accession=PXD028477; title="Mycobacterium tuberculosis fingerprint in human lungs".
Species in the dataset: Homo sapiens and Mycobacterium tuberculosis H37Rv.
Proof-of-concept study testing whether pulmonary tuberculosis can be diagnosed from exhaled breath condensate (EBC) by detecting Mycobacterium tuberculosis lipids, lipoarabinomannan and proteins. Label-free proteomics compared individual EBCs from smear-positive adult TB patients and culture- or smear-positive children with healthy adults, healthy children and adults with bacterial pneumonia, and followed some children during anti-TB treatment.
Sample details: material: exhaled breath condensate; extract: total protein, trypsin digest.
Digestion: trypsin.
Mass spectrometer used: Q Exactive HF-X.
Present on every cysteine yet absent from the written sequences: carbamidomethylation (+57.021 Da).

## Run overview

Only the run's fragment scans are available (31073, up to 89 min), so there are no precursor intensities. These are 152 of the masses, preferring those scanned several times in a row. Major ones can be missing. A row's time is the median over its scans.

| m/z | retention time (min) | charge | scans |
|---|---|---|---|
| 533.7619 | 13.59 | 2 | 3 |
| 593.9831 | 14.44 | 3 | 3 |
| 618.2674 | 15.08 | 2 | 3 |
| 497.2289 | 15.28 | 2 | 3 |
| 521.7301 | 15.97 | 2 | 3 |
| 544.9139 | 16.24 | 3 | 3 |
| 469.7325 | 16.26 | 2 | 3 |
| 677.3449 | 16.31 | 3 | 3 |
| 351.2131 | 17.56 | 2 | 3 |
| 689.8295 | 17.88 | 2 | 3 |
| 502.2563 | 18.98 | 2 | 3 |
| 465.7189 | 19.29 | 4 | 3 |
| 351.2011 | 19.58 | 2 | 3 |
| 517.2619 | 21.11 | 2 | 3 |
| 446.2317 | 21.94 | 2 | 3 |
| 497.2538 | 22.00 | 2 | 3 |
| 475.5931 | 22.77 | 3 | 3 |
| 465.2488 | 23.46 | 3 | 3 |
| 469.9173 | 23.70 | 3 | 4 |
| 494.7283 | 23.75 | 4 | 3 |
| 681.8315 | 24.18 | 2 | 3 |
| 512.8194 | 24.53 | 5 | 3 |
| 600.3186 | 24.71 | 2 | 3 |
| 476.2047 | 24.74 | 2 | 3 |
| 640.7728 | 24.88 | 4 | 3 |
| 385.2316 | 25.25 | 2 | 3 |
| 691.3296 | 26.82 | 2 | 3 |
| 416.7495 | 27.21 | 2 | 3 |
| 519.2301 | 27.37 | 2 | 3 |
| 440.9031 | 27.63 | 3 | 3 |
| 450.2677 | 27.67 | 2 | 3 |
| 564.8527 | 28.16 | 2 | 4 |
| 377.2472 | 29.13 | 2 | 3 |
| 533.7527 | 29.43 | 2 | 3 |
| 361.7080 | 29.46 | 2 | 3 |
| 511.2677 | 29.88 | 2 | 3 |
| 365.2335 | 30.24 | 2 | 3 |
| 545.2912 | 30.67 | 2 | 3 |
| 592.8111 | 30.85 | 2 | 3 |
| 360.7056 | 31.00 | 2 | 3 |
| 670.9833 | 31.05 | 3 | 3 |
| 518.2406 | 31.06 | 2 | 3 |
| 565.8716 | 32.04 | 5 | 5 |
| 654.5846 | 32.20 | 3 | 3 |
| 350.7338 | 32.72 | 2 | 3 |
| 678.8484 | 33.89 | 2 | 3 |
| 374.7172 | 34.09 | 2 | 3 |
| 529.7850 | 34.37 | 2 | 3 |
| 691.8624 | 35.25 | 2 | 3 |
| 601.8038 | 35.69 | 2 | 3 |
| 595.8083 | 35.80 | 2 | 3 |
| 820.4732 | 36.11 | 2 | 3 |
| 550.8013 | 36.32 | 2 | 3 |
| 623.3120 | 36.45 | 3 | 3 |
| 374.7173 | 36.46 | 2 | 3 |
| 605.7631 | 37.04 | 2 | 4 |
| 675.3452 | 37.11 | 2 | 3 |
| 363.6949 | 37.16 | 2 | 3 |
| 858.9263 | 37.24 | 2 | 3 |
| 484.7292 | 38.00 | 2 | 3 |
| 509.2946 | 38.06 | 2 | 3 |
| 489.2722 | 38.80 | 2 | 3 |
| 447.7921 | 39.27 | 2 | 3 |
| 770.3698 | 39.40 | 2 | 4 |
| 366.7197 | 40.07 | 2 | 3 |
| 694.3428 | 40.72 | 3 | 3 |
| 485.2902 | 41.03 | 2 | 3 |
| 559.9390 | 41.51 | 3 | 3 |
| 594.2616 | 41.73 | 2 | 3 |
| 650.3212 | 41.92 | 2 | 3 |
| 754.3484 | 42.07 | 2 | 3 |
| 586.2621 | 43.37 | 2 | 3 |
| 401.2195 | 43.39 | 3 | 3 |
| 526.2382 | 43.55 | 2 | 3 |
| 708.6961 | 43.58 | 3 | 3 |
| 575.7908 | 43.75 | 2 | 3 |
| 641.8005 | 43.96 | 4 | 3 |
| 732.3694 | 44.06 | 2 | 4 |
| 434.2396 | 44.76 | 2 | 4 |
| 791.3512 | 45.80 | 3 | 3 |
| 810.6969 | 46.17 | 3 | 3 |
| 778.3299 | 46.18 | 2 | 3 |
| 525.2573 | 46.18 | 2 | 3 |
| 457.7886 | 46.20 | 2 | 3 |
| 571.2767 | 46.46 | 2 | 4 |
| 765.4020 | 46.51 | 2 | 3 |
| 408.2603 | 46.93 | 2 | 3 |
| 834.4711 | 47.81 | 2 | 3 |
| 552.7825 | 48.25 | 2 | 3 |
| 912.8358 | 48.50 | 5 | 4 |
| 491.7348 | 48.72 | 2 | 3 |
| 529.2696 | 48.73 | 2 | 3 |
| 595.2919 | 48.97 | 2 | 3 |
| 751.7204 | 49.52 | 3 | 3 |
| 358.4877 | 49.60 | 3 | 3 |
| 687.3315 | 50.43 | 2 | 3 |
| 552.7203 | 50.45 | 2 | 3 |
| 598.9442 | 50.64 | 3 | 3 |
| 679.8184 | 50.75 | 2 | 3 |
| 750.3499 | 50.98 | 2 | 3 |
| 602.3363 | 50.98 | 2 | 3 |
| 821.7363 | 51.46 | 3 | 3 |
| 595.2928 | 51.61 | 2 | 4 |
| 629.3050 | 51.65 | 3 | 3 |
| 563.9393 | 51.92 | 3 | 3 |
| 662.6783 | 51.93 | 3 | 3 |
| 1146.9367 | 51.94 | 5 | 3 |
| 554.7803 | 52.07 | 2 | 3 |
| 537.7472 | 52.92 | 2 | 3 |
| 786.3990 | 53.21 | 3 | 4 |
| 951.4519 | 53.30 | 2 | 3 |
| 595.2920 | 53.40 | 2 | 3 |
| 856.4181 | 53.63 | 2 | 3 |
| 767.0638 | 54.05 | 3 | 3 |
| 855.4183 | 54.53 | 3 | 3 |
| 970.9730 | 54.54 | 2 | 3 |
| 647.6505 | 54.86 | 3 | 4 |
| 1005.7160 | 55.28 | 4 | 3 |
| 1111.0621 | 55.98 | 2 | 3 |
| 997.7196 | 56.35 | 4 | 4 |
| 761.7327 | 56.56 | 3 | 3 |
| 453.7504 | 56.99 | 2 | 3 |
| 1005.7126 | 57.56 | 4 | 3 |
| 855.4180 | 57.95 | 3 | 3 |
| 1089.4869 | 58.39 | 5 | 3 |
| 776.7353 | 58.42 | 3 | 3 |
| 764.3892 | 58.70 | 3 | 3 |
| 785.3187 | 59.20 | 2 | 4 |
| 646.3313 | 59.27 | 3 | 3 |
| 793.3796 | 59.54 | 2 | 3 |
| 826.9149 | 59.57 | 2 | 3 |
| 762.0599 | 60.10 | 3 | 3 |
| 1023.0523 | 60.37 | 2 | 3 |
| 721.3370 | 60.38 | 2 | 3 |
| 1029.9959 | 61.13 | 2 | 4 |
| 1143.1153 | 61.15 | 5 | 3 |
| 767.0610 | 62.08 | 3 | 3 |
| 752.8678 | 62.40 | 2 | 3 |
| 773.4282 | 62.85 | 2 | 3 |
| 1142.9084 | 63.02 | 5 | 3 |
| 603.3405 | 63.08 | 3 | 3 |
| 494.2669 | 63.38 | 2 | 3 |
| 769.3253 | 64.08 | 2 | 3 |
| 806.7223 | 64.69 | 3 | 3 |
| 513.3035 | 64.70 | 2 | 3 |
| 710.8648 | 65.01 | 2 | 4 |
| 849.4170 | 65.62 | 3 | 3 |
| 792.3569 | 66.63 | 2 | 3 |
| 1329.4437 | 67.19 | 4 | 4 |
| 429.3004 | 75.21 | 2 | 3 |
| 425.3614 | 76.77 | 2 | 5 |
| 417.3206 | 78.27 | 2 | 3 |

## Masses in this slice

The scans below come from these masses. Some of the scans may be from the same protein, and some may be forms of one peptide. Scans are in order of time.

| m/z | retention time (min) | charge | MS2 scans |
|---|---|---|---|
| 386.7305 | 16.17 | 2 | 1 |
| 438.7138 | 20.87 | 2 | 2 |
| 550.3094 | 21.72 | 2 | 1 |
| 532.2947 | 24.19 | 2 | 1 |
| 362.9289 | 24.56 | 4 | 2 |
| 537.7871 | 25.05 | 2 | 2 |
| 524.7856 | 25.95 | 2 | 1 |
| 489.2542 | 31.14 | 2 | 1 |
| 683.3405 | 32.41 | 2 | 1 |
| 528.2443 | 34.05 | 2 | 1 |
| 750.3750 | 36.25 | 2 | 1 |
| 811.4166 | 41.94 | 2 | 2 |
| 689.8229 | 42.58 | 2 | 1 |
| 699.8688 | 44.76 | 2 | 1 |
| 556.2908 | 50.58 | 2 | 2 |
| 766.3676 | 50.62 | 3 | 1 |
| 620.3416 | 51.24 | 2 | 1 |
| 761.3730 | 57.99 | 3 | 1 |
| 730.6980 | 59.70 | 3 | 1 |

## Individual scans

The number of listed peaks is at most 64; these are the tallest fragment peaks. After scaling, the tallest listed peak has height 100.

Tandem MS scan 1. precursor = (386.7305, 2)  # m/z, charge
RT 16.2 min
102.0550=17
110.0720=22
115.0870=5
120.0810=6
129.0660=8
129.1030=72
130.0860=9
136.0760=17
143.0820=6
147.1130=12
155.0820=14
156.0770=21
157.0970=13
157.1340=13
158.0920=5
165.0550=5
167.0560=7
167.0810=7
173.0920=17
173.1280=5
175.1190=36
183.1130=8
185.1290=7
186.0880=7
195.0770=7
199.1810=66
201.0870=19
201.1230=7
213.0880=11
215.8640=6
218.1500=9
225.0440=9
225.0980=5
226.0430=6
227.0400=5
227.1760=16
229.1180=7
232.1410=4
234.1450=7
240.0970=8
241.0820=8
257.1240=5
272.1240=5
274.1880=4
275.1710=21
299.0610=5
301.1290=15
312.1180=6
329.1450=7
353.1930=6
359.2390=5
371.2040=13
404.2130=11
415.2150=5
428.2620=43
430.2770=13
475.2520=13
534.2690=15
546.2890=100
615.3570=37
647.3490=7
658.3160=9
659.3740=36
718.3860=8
Identified fragments: {"y1": 147.11, "y2": 218.15, "y3": 275.17, "y4": 404.21, "y5": 475.25, "y6": 546.29, "y7": 659.37, "b2": 227.18, "y1-H2O": 129.10, "y1-NH3": 130.09, "y2-NH3": 201.12, "a2": 199.18, "int(AAE)": 272.12, "int(AAEG)": 329.15, "imm. E": 102.06}
Possible identities:
- ILAAEGAK, secure
Source protein: Uncharacterized protein Rv1488 (Rv1488, P9WPR9, Mycobacterium tuberculosis)

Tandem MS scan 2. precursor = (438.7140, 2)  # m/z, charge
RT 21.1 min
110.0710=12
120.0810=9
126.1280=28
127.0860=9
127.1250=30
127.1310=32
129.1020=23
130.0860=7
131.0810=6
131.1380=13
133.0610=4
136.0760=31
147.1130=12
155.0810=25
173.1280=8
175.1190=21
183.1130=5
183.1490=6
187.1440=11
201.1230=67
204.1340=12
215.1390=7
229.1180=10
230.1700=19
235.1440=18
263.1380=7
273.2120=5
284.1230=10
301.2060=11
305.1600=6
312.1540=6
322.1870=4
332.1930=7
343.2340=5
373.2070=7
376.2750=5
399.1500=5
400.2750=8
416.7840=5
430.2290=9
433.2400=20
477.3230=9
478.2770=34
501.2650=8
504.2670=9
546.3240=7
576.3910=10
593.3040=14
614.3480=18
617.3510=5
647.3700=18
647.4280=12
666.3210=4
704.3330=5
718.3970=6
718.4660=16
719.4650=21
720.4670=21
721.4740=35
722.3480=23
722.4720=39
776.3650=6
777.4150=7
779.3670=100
Identified fragments: {"y1": 175.12, "y2": 322.19, "y4": 478.28, "y5": 593.30, "y6": 722.35, "y7": 779.37, "b2": 155.08, "b3": 284.12, "b4": 399.15, "y2-NH3": 305.16, "y6-H2O": 704.33, "a2": 127.09, "imm. F": 120.08}
Possible identities:
- PGEDGVFR, secure
Source protein: Uncharacterized protein Rv1488 (Rv1488, P9WPR9, Mycobacterium tuberculosis)

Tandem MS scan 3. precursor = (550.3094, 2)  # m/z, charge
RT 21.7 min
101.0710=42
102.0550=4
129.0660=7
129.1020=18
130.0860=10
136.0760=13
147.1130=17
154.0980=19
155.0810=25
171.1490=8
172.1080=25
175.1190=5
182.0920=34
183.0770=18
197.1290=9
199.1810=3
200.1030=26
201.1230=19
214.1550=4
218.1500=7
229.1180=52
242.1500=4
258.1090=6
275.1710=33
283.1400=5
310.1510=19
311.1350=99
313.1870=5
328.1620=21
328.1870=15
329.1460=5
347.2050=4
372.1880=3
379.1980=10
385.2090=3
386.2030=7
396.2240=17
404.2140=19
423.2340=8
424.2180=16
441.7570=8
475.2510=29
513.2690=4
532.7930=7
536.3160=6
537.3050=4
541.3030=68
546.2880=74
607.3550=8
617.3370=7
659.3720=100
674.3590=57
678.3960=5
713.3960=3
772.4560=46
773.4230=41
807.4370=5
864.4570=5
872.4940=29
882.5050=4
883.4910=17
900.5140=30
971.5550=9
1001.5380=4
Relative to scan 1, this peptide measures about 327.16 Da heavier. Shared peaks include that scan's y1, y2, y3, y4, y5, y6 and y7.
Identified fragments: {"y1": 147.11, "y2": 218.15, "y3": 275.17, "y4": 404.21, "y5": 475.25, "y6": 546.29, "y7": 659.37, "y8": 772.46, "y9": 900.51, "y10": 971.56, "b2": 200.10, "b3": 328.16, "y1-H2O": 129.10, "y1-NH3": 130.09, "y2-NH3": 201.12, "y4-H2O": 386.20, "y9-H2O": 882.51, "y9-NH3": 883.49, "y9-H2O++": 441.76, "b2-H2O": 182.09, "b2-NH3": 183.08, "b3-H2O": 310.15, "b3-NH3": 311.14, "b4-H2O": 423.23, "b4-NH3": 424.22, "b5-H2O": 536.32, "b5-NH3": 537.31, "b6-H2O": 607.36, "b7-H2O": 678.40, "b8-H2O": 807.44, "b9-H2O": 864.46, "a1": 101.07, "a2": 172.11, "precursor-H2O++": 541.30, "int(GA)": 129.07, "int(QI-CO)": 214.16, "int(QI)": 242.15, "int(AEG)": 258.11, "int(AQI)": 313.19, "int(AAEG)": 329.15, "int(LAAE)": 385.21, "imm. E": 102.06}
Possible identities:
- QAQILAAEGAK, secure
Source protein: Uncharacterized protein Rv1488 (Rv1488, P9WPR9, Mycobacterium tuberculosis)

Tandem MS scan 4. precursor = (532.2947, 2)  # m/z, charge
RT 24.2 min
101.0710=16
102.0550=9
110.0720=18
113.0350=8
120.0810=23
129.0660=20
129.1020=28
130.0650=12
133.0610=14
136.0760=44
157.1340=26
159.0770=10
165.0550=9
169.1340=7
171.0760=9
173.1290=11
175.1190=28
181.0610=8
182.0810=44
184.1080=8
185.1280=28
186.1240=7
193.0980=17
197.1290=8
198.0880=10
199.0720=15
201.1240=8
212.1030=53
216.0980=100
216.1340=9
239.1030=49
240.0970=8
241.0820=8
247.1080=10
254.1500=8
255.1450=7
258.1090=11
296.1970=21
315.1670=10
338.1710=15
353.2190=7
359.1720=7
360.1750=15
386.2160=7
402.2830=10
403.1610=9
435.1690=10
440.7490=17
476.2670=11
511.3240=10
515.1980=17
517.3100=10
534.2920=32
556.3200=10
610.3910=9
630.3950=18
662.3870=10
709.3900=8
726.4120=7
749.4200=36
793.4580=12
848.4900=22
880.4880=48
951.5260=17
Identified fragments: {"y1": 182.08, "y2": 239.10, "y3": 338.17, "y5": 534.29, "y6": 662.39, "y7": 749.42, "y8": 848.49, "b2": 216.10, "b3": 315.17, "b7": 726.41, "b2-H2O": 198.09, "b2-NH3": 199.07, "b7-NH3": 709.39, "int(PVV)": 296.20, "int(PVVG)": 353.22, "imm. Y": 136.08}
Possible identities:
- TNVSKPVVGY, secure
Source protein: Succinate--CoA ligase [ADP-forming] subunit alpha (sucD, P9WGC7, Mycobacterium tuberculosis)

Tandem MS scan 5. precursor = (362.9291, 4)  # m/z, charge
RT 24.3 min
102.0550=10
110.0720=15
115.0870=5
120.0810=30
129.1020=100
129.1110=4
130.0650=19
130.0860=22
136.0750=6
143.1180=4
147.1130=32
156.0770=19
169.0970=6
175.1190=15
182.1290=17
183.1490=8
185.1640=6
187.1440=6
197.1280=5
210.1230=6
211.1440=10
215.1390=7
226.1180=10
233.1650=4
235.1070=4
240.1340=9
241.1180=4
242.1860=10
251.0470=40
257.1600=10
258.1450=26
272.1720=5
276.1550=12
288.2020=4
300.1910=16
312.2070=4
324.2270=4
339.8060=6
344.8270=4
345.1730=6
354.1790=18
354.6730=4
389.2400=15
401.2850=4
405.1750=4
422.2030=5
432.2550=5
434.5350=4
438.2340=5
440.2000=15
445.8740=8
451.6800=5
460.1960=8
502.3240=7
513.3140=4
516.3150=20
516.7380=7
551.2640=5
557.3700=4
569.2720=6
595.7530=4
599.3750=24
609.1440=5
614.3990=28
Identified fragments: none
Possible identities: unknown

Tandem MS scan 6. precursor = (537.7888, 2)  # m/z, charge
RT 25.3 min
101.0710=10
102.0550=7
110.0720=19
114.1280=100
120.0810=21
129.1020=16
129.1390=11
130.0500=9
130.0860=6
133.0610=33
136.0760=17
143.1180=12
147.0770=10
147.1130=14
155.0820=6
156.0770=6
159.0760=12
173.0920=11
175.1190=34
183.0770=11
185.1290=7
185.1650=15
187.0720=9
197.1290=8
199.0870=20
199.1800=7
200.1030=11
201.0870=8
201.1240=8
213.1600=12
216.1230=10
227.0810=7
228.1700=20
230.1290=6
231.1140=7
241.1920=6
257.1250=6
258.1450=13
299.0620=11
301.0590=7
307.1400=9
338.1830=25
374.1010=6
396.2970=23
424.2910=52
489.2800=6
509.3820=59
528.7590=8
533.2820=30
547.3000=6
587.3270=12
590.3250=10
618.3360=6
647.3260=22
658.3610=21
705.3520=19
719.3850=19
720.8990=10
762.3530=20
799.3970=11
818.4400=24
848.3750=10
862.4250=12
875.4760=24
Identified fragments: {"y1": 175.12, "y5": 547.30, "y6": 618.34, "y7": 719.39, "y9": 875.48, "b2": 200.10, "b3": 257.13, "b2-NH3": 183.08, "b4-H2O": 338.18, "imm. Q": 101.07, "imm. F": 120.08}
Possible identities:
- AQGVTAPAGFR, secure
Source protein: Arginine biosynthesis bifunctional protein ArgJ (argJ, P9WPZ3, Mycobacterium tuberculosis)

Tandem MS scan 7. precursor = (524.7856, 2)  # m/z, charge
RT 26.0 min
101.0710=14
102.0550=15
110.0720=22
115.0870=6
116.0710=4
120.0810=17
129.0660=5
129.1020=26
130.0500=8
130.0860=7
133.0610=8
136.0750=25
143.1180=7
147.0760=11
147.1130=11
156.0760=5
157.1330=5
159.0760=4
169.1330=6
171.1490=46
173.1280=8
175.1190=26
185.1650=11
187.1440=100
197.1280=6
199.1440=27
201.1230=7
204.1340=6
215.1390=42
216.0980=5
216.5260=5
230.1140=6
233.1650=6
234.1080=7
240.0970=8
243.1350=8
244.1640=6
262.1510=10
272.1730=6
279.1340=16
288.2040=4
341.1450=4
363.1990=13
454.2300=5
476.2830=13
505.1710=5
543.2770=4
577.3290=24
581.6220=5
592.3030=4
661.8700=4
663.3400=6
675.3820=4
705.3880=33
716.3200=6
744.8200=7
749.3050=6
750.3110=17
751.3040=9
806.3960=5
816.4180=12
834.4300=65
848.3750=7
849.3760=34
Identified fragments: {"y1": 175.12, "y2": 262.15, "y3": 363.20, "y4": 476.28, "y5": 577.33, "y6": 705.39, "y7": 834.43, "b2": 215.14, "y7-H2O": 816.42, "b2-H2O": 197.13, "b4-H2O": 454.23, "a2": 187.14, "int(QT)": 230.11, "int(LE)": 243.14, "imm. Q": 101.07, "imm. E": 102.06}
Possible identities:
- TLEQTLTSR, secure
Source protein: Uncharacterized protein Rv1488 (Rv1488, P9WPR9, Mycobacterium tuberculosis)

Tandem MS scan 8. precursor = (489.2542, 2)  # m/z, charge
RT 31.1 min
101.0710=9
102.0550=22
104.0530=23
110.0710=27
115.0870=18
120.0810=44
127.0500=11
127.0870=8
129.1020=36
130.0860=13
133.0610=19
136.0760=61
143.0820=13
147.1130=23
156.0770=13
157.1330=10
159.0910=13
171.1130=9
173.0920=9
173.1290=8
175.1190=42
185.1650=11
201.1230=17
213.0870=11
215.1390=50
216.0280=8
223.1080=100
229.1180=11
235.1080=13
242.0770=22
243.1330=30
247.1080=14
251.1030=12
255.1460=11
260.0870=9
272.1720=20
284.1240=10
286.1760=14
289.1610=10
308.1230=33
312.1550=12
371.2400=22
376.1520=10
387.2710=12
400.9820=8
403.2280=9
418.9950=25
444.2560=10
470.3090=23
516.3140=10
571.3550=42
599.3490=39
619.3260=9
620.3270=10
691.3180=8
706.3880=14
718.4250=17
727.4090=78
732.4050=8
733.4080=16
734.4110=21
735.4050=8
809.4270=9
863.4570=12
Identified fragments: {"y1": 175.12, "y2": 272.17, "y3": 371.24, "y4": 470.31, "y5": 571.36, "y6": 718.43, "b3": 260.09, "y2-NH3": 255.15, "b2-H2O": 127.05, "b3-H2O": 242.08, "imm. F": 120.08}
Possible identities:
- GSDFTVVPR, probable
Source protein: Glutathione hydrolase proenzyme (ggtA, I6X9S5, Mycobacterium tuberculosis)

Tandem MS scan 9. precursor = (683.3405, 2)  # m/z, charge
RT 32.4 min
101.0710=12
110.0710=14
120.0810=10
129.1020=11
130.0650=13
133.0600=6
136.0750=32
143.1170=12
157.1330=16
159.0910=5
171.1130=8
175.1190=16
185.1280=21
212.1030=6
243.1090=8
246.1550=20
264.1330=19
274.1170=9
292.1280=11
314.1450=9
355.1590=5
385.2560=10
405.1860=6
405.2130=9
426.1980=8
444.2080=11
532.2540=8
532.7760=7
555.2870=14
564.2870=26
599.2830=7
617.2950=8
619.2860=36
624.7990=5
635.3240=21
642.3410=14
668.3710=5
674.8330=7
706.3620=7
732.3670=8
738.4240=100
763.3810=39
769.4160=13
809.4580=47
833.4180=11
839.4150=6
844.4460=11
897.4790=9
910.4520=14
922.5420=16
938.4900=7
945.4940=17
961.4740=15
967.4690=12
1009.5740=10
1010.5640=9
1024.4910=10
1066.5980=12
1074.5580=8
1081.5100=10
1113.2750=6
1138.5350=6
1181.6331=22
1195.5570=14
Identified fragments: {"y1": 175.12, "y2": 246.16, "y5": 619.29, "y6": 732.37, "y7": 833.42, "y8": 961.47, "y9": 1074.56, "b2": 292.13, "b3": 405.21, "b7": 844.45, "y5-CH4SO": 555.29, "y6-CH4SO": 668.37, "y7-CH4SO": 769.42, "y8-CH4SO": 897.48, "y9-CH4SO": 1010.56, "b2-H2O": 274.12, "b5-NH3": 617.30, "a1": 101.07, "a2": 264.13, "precursor-NH3++": 674.83, "imm. Y": 136.08}
Possible identities:
- QYLQTLPEM(ox)AR, probable
Source protein: Uncharacterized protein Rv1488 (Rv1488, P9WPR9, Mycobacterium tuberculosis)

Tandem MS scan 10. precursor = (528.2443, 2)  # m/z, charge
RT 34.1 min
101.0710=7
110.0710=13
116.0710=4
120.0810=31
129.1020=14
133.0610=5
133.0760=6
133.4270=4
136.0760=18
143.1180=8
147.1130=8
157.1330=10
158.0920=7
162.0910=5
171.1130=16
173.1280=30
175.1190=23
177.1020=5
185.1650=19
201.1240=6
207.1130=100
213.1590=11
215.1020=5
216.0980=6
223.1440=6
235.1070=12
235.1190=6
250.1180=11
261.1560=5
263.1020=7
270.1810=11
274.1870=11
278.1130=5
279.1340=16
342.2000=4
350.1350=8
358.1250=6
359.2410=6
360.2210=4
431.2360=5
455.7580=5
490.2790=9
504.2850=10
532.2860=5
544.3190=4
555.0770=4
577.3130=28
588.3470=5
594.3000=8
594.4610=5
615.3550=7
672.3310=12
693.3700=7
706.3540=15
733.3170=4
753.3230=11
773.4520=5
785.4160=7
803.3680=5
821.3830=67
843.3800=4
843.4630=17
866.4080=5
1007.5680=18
Identified fragments: {"y1": 175.12, "y3": 359.24, "y4": 490.28, "y5": 577.31, "y6": 706.35, "y7": 821.38, "b2": 235.11, "b3": 350.14, "y1-NH3": 158.09, "y7-H2O": 803.37, "a2": 207.11, "int(FD)": 263.10, "imm. F": 120.08}
Possible identities:
- SFDESMALR, secure
Source protein: Ferredoxin reductase (Rv0688, P95034, Mycobacterium tuberculosis)

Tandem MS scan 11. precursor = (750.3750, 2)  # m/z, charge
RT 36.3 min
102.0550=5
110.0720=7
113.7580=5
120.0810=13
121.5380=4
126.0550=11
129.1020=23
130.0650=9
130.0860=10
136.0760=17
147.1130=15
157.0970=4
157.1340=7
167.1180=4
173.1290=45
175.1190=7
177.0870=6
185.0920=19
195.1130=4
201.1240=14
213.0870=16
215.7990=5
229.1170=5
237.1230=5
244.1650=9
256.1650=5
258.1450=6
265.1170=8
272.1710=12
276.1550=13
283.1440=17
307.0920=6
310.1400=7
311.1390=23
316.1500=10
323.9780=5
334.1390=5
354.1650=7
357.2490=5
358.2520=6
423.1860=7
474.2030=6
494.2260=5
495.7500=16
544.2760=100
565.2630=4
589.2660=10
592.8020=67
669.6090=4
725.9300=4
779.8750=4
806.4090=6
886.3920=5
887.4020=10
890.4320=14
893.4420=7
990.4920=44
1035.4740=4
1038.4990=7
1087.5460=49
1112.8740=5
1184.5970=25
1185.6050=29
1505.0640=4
Identified fragments: {"y1": 147.11, "y2": 276.16, "y4": 494.23, "y5": 565.26, "y7": 806.41, "y8": 893.44, "y9": 990.49, "y9++": 495.75, "y10": 1087.55, "y10++": 544.28, "y11": 1184.60, "y11++": 592.80, "b2": 201.12, "b3": 316.15, "y1-H2O": 129.10, "y1-NH3": 130.09, "y2-H2O": 258.15, "a2": 173.13, "int(PS-CO)": 157.10, "int(PP-CO)": 167.12, "int(PS)": 185.09, "int(PP)": 195.11, "int(DP)": 213.09, "int(ID)": 229.12, "int(DPP)": 310.14, "imm. E": 102.06, "y11 isotope": 1185.61}
Possible identities:
- SIDPPPSIQASMEK, secure
Source protein: Uncharacterized protein Rv1488 (Rv1488, P9WPR9, Mycobacterium tuberculosis)

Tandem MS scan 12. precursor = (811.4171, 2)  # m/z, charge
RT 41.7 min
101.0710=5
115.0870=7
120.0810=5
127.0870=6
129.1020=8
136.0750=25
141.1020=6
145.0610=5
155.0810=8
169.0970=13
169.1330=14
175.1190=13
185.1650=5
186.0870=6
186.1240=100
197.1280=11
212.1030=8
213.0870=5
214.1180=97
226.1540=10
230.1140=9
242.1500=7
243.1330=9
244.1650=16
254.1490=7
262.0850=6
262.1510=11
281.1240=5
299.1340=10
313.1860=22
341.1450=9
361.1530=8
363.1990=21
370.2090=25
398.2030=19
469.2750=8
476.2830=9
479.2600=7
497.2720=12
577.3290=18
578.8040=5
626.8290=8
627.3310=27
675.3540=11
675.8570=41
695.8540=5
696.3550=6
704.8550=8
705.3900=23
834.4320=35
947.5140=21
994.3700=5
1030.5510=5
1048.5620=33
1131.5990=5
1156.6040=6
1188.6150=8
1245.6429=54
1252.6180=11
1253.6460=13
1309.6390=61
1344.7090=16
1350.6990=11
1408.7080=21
Against scan 7, this peptide measures about 573.26 Da heavier. Shared peaks include that scan's y1, y2, y3, y4, y5, y6 and y7.
Identified fragments: {"y1": 175.12, "y2": 262.15, "y3": 363.20, "y4": 476.28, "y5": 577.33, "y6": 705.39, "y7": 834.43, "y8": 947.51, "y9": 1048.56, "y11": 1252.62, "y12": 1309.64, "y13": 1408.71, "y13++": 704.86, "b2": 214.12, "b3": 313.19, "b4": 370.21, "y9-H2O": 1030.55, "y10-CH4SO": 1131.60, "y11-CH4SO": 1188.62, "y12-CH4SO": 1245.64, "y13-CH4SO": 1344.71, "y13-H2O++": 695.85, "a2": 186.12, "int(QT-H2O)": 212.10, "int(QT)": 230.11, "int(LE)": 243.13, "int(GGM(ox))": 262.09, "int(VGGM(ox))": 361.15, "imm. Q": 101.07, "y13-H2O++ isotope": 696.36}
Possible identities:
- NVVGGM(ox)TLEQTLTSR, secure
Source protein: Uncharacterized protein Rv1488 (Rv1488, P9WPR9, Mycobacterium tuberculosis)

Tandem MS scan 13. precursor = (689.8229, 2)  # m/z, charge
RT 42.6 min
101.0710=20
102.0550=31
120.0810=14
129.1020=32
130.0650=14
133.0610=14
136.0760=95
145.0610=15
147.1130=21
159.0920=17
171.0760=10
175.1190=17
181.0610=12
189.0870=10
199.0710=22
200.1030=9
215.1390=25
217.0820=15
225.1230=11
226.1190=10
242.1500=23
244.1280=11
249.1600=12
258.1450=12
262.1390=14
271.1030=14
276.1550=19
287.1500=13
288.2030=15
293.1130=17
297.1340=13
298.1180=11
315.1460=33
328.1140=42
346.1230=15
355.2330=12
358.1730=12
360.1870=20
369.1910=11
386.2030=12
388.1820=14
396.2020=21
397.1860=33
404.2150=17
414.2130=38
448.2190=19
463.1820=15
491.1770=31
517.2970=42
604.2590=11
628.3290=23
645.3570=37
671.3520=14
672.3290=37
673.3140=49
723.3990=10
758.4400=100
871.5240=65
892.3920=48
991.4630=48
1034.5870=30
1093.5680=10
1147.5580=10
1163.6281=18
Identified fragments: {"y1": 147.11, "y2": 262.14, "y3": 448.22, "y7": 892.39, "y8": 991.46, "y10": 1147.56, "b2": 145.06, "b5": 388.18, "y1-H2O": 129.10, "y2-H2O": 244.13, "b4-H2O": 271.10, "a5": 360.19, "imm. W": 159.09}
Possible identities:
- SGSGVVGNSWWDK, secure
Source protein: Protein translocase subunit SecY (secY, P9WGN3, Mycobacterium tuberculosis)
Probable second peptide in the scan: ESEYLLQLQEK (2+, m/z 690.36): b2 217.08, y2 276.16, b3 346.12, y3 404.22, y4 517.30, y5 645.36, y6 758.44, y7 871.52, y8 1034.59, y9 1163.63

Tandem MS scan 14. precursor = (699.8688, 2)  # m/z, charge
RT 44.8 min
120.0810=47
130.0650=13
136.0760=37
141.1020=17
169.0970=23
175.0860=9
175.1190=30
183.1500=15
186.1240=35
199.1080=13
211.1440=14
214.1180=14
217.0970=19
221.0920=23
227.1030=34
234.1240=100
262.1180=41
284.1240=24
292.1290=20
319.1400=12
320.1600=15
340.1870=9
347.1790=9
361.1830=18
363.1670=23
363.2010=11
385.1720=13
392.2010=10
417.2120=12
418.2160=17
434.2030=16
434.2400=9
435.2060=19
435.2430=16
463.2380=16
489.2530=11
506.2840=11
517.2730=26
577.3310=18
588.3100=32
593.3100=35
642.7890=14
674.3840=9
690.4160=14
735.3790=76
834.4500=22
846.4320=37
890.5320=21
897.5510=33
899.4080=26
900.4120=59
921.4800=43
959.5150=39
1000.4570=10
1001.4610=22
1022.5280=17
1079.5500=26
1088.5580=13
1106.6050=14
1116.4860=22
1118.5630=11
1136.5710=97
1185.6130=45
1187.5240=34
Identified fragments: {"y1": 175.12, "y6": 674.38, "y8": 846.43, "y9": 959.52, "y10": 1088.56, "y11": 1185.61, "y11++": 593.31, "b2": 214.12, "a2": 186.12}
Possible identities:
- NVPEIGDELSVAR, probable
Source protein: Uncharacterized protein Rv1738 (Rv1738, P9WLS3, Mycobacterium tuberculosis)

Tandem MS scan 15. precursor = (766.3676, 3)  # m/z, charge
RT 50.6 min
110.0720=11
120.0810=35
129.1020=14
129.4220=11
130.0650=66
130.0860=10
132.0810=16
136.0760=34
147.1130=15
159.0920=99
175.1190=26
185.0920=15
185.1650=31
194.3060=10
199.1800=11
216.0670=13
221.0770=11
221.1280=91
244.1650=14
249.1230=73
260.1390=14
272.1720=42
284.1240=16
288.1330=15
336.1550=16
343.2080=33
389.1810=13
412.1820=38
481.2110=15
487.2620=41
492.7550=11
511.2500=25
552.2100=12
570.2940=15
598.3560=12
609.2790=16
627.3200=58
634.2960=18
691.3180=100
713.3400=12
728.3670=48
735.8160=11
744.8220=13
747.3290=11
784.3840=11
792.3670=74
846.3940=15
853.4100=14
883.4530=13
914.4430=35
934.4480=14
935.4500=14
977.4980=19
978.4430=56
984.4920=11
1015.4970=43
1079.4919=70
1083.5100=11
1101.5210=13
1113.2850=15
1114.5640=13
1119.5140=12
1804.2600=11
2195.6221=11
Identified fragments: {"y1": 175.12, "y2": 272.17, "y3": 343.21, "y5": 487.26, "y6": 634.30, "y7": 691.32, "y8": 792.37, "y9": 978.44, "y10": 1079.49, "b2": 249.12, "b3": 336.16, "b7": 747.33, "b8": 846.39, "y7-CH4SO": 627.32, "y8-CH4SO": 728.37, "y9-CH4SO": 914.44, "y9-NH3++": 481.21, "y10-CH4SO": 1015.50, "y11-CH4SO": 1114.56, "b11-H2O": 1101.52, "a2": 221.13, "int(SP)": 185.09, "int(TW-CO)": 260.14, "int(PGE)": 284.12, "int(TW)": 288.13, "int(TWT)": 389.18, "int(PGEQ)": 412.18, "int(PGEQV)": 511.25, "imm. F": 120.08, "imm. W": 159.09}
Possible identities:
- TFSPGEQVTTAVTWTGM(ox)GSAPR, secure
Source protein: Probable conserved membrane protein (Rv3587c, O53572, Mycobacterium tuberculosis)

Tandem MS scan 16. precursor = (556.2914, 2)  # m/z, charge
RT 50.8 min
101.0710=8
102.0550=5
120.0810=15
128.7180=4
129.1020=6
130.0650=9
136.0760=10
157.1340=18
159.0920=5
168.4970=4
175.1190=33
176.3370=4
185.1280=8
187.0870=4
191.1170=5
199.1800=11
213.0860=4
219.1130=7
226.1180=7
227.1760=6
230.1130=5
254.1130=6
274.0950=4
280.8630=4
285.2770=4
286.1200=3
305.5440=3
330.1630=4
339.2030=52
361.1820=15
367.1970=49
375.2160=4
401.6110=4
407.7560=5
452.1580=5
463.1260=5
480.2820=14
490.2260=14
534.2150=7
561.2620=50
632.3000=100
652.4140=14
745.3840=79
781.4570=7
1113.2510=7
Identified fragments: {"y1": 175.12, "y3": 361.18, "y4": 490.23, "y5": 561.26, "y6": 632.30, "y7": 745.38, "b3": 254.11, "b4": 367.20, "b5": 480.28, "a3": 226.12, "a4": 339.20, "int(AI-CO)": 157.13, "int(AI)": 185.13, "int(IL-CO)": 199.18, "int(IL)": 227.18, "imm. Q": 101.07, "imm. E": 102.06}
Possible identities:
- (pyro)-QAAILAAEADR, secure
Source protein: Uncharacterized protein Rv1488 (Rv1488, P9WPR9, Mycobacterium tuberculosis)

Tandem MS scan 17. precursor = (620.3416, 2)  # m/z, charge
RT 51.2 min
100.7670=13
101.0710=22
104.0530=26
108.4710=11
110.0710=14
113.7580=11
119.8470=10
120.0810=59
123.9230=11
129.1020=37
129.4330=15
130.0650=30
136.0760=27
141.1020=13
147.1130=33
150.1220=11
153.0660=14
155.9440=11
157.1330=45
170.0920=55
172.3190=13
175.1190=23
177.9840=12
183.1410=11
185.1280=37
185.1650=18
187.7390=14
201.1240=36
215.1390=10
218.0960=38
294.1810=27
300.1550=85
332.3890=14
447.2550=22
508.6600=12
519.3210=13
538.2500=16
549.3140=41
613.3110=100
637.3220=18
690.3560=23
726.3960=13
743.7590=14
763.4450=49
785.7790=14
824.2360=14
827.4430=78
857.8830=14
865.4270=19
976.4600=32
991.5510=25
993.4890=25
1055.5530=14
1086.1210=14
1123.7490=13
Identified fragments: {"y1": 175.12, "y5": 613.31, "y6": 726.40, "y7": 827.44, "y9": 1055.55, "b2": 185.13, "b3": 300.16, "y5-CH4SO": 549.31, "y7-CH4SO": 763.45, "y9-CH4SO": 991.55, "a2": 157.13, "imm. M": 104.05}
Possible identities:
- ALDITLPM(ox)PPR, secure
Source protein: Proline-rich 28 kDa antigen (mtc28, P9WIM9, Mycobacterium tuberculosis)
Probable second peptide in the scan: NMQDLVEDFK (2+, m/z 619.79): y1 147.11, y2 294.18, y4 538.25, y5 637.32, y7 865.43, y8 993.49

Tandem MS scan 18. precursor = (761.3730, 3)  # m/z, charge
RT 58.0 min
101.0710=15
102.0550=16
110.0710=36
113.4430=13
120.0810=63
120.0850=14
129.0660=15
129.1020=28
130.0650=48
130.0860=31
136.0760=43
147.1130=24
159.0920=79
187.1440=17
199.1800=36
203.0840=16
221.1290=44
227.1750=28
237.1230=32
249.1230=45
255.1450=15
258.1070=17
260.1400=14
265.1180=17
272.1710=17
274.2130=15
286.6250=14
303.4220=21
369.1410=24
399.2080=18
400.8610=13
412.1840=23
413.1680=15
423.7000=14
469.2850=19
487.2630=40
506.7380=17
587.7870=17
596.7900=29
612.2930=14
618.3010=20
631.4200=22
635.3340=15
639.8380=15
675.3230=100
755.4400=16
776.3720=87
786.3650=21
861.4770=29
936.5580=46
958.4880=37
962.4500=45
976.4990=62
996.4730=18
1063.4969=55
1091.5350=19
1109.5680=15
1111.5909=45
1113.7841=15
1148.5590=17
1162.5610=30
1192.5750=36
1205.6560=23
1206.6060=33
Identified fragments: {"y2": 272.17, "y5": 487.26, "y6": 618.30, "y7": 675.32, "y8": 776.37, "y9": 962.45, "y10": 1063.50, "y11": 1162.56, "b2": 249.12, "y2-NH3": 255.15, "a2": 221.13, "int(PGEQ)": 412.18, "int(PGEQVT)": 612.29, "imm. Q": 101.07, "imm. E": 102.06, "imm. F": 120.08, "imm. W": 159.09}
Possible identities:
- TFSPGEQVTTAVTWTGMGSAPR as its M+1 isotope, probable
Source protein: Probable conserved membrane protein (Rv3587c, O53572, Mycobacterium tuberculosis)

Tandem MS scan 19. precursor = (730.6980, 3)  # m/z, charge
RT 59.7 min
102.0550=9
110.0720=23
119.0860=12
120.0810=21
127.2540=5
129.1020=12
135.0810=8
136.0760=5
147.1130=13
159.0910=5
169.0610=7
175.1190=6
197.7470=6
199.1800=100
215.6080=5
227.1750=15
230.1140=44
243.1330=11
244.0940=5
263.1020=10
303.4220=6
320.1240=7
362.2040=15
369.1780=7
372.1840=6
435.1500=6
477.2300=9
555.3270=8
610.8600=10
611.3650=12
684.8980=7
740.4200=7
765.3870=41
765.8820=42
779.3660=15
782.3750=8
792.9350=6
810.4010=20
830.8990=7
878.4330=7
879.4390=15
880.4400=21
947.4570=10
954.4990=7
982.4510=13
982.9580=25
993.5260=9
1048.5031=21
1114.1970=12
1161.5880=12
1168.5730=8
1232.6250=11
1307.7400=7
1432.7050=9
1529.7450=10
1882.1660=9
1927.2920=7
Identified fragments: {"y1": 147.11, "y3": 362.20, "y4": 477.23, "y7": 810.40, "y8": 947.46, "y9": 1048.50, "y10": 1161.59, "y11": 1232.63, "y13": 1432.71, "y14": 1529.75, "y14++": 765.39, "y18++": 982.45, "b2": 227.18, "y1-H2O": 129.10, "y4-H2O++": 230.11, "a2": 199.18, "int(DF)": 263.10, "int(GDF)": 320.12, "int(PAEA)": 369.18, "int(GDFD)": 435.15, "imm. E": 102.06, "imm. H": 110.07, "imm. F": 120.08, "imm. Y": 136.08, "y14++ isotope": 765.88, "y18++ isotope": 982.96}
Possible identities:
- LIGDFDPAEAITHGYIDSQK, secure
Source protein: Proline-rich 28 kDa antigen (mtc28, P9WIM9, Mycobacterium tuberculosis)

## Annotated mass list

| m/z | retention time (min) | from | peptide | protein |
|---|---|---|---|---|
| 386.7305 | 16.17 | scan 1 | ILAAEGAK | Rv1488 |
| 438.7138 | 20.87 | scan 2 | PGEDGVFR | Rv1488 |
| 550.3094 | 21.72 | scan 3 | QAQILAAEGAK | Rv1488 |
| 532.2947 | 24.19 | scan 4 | TNVSKPVVGY | sucD |
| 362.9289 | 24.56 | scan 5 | not assigned | - |
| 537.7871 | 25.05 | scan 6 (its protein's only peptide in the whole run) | AQGVTAPAGFR | argJ (rests on one peptide) |
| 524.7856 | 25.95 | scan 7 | TLEQTLTSR | Rv1488 |
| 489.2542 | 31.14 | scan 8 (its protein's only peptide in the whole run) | GSDFTVVPR | ggtA (rests on one peptide) |
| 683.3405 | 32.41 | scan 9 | QYLQTLPEM(ox)AR | Rv1488 |
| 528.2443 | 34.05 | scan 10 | SFDESMALR | Ferredoxin reductase (P95034) |
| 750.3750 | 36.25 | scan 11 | SIDPPPSIQASMEK | Rv1488 |
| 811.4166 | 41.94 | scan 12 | NVVGGM(ox)TLEQTLTSR | Rv1488 |
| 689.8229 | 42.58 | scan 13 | SGSGVVGNSWWDK | secY |
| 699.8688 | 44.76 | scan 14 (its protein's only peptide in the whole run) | NVPEIGDELSVAR | Rv1738 (rests on one peptide) |
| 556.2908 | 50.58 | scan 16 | (pyro)-QAAILAAEADR | Rv1488 |
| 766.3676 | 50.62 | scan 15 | TFSPGEQVTTAVTWTGM(ox)GSAPR | Probable conserved membrane protein (O53572) |
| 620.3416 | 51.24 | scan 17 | ALDITLPM(ox)PPR | mtc28 |
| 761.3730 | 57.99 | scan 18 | TFSPGEQVTTAVTWTGMGSAPR as its M+1 isotope | Probable conserved membrane protein (O53572) |
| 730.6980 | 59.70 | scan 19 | LIGDFDPAEAITHGYIDSQK | mtc28 |

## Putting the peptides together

- Scans 1, 2, 3, 7, 9, 11, 12 and 16: 8 peptides of Uncharacterized protein Rv1488 (Rv1488, P9WPR9, Mycobacterium tuberculosis). These scans cover residues 124-138, 167-180, 211-232, 277-287 and 314-321 of its 381 residues.
- Scans 17 and 19: 2 peptides of Proline-rich 28 kDa antigen (mtc28, P9WIM9, Mycobacterium tuberculosis). These scans cover residues 127-137 and 173-192 of its 310 residues.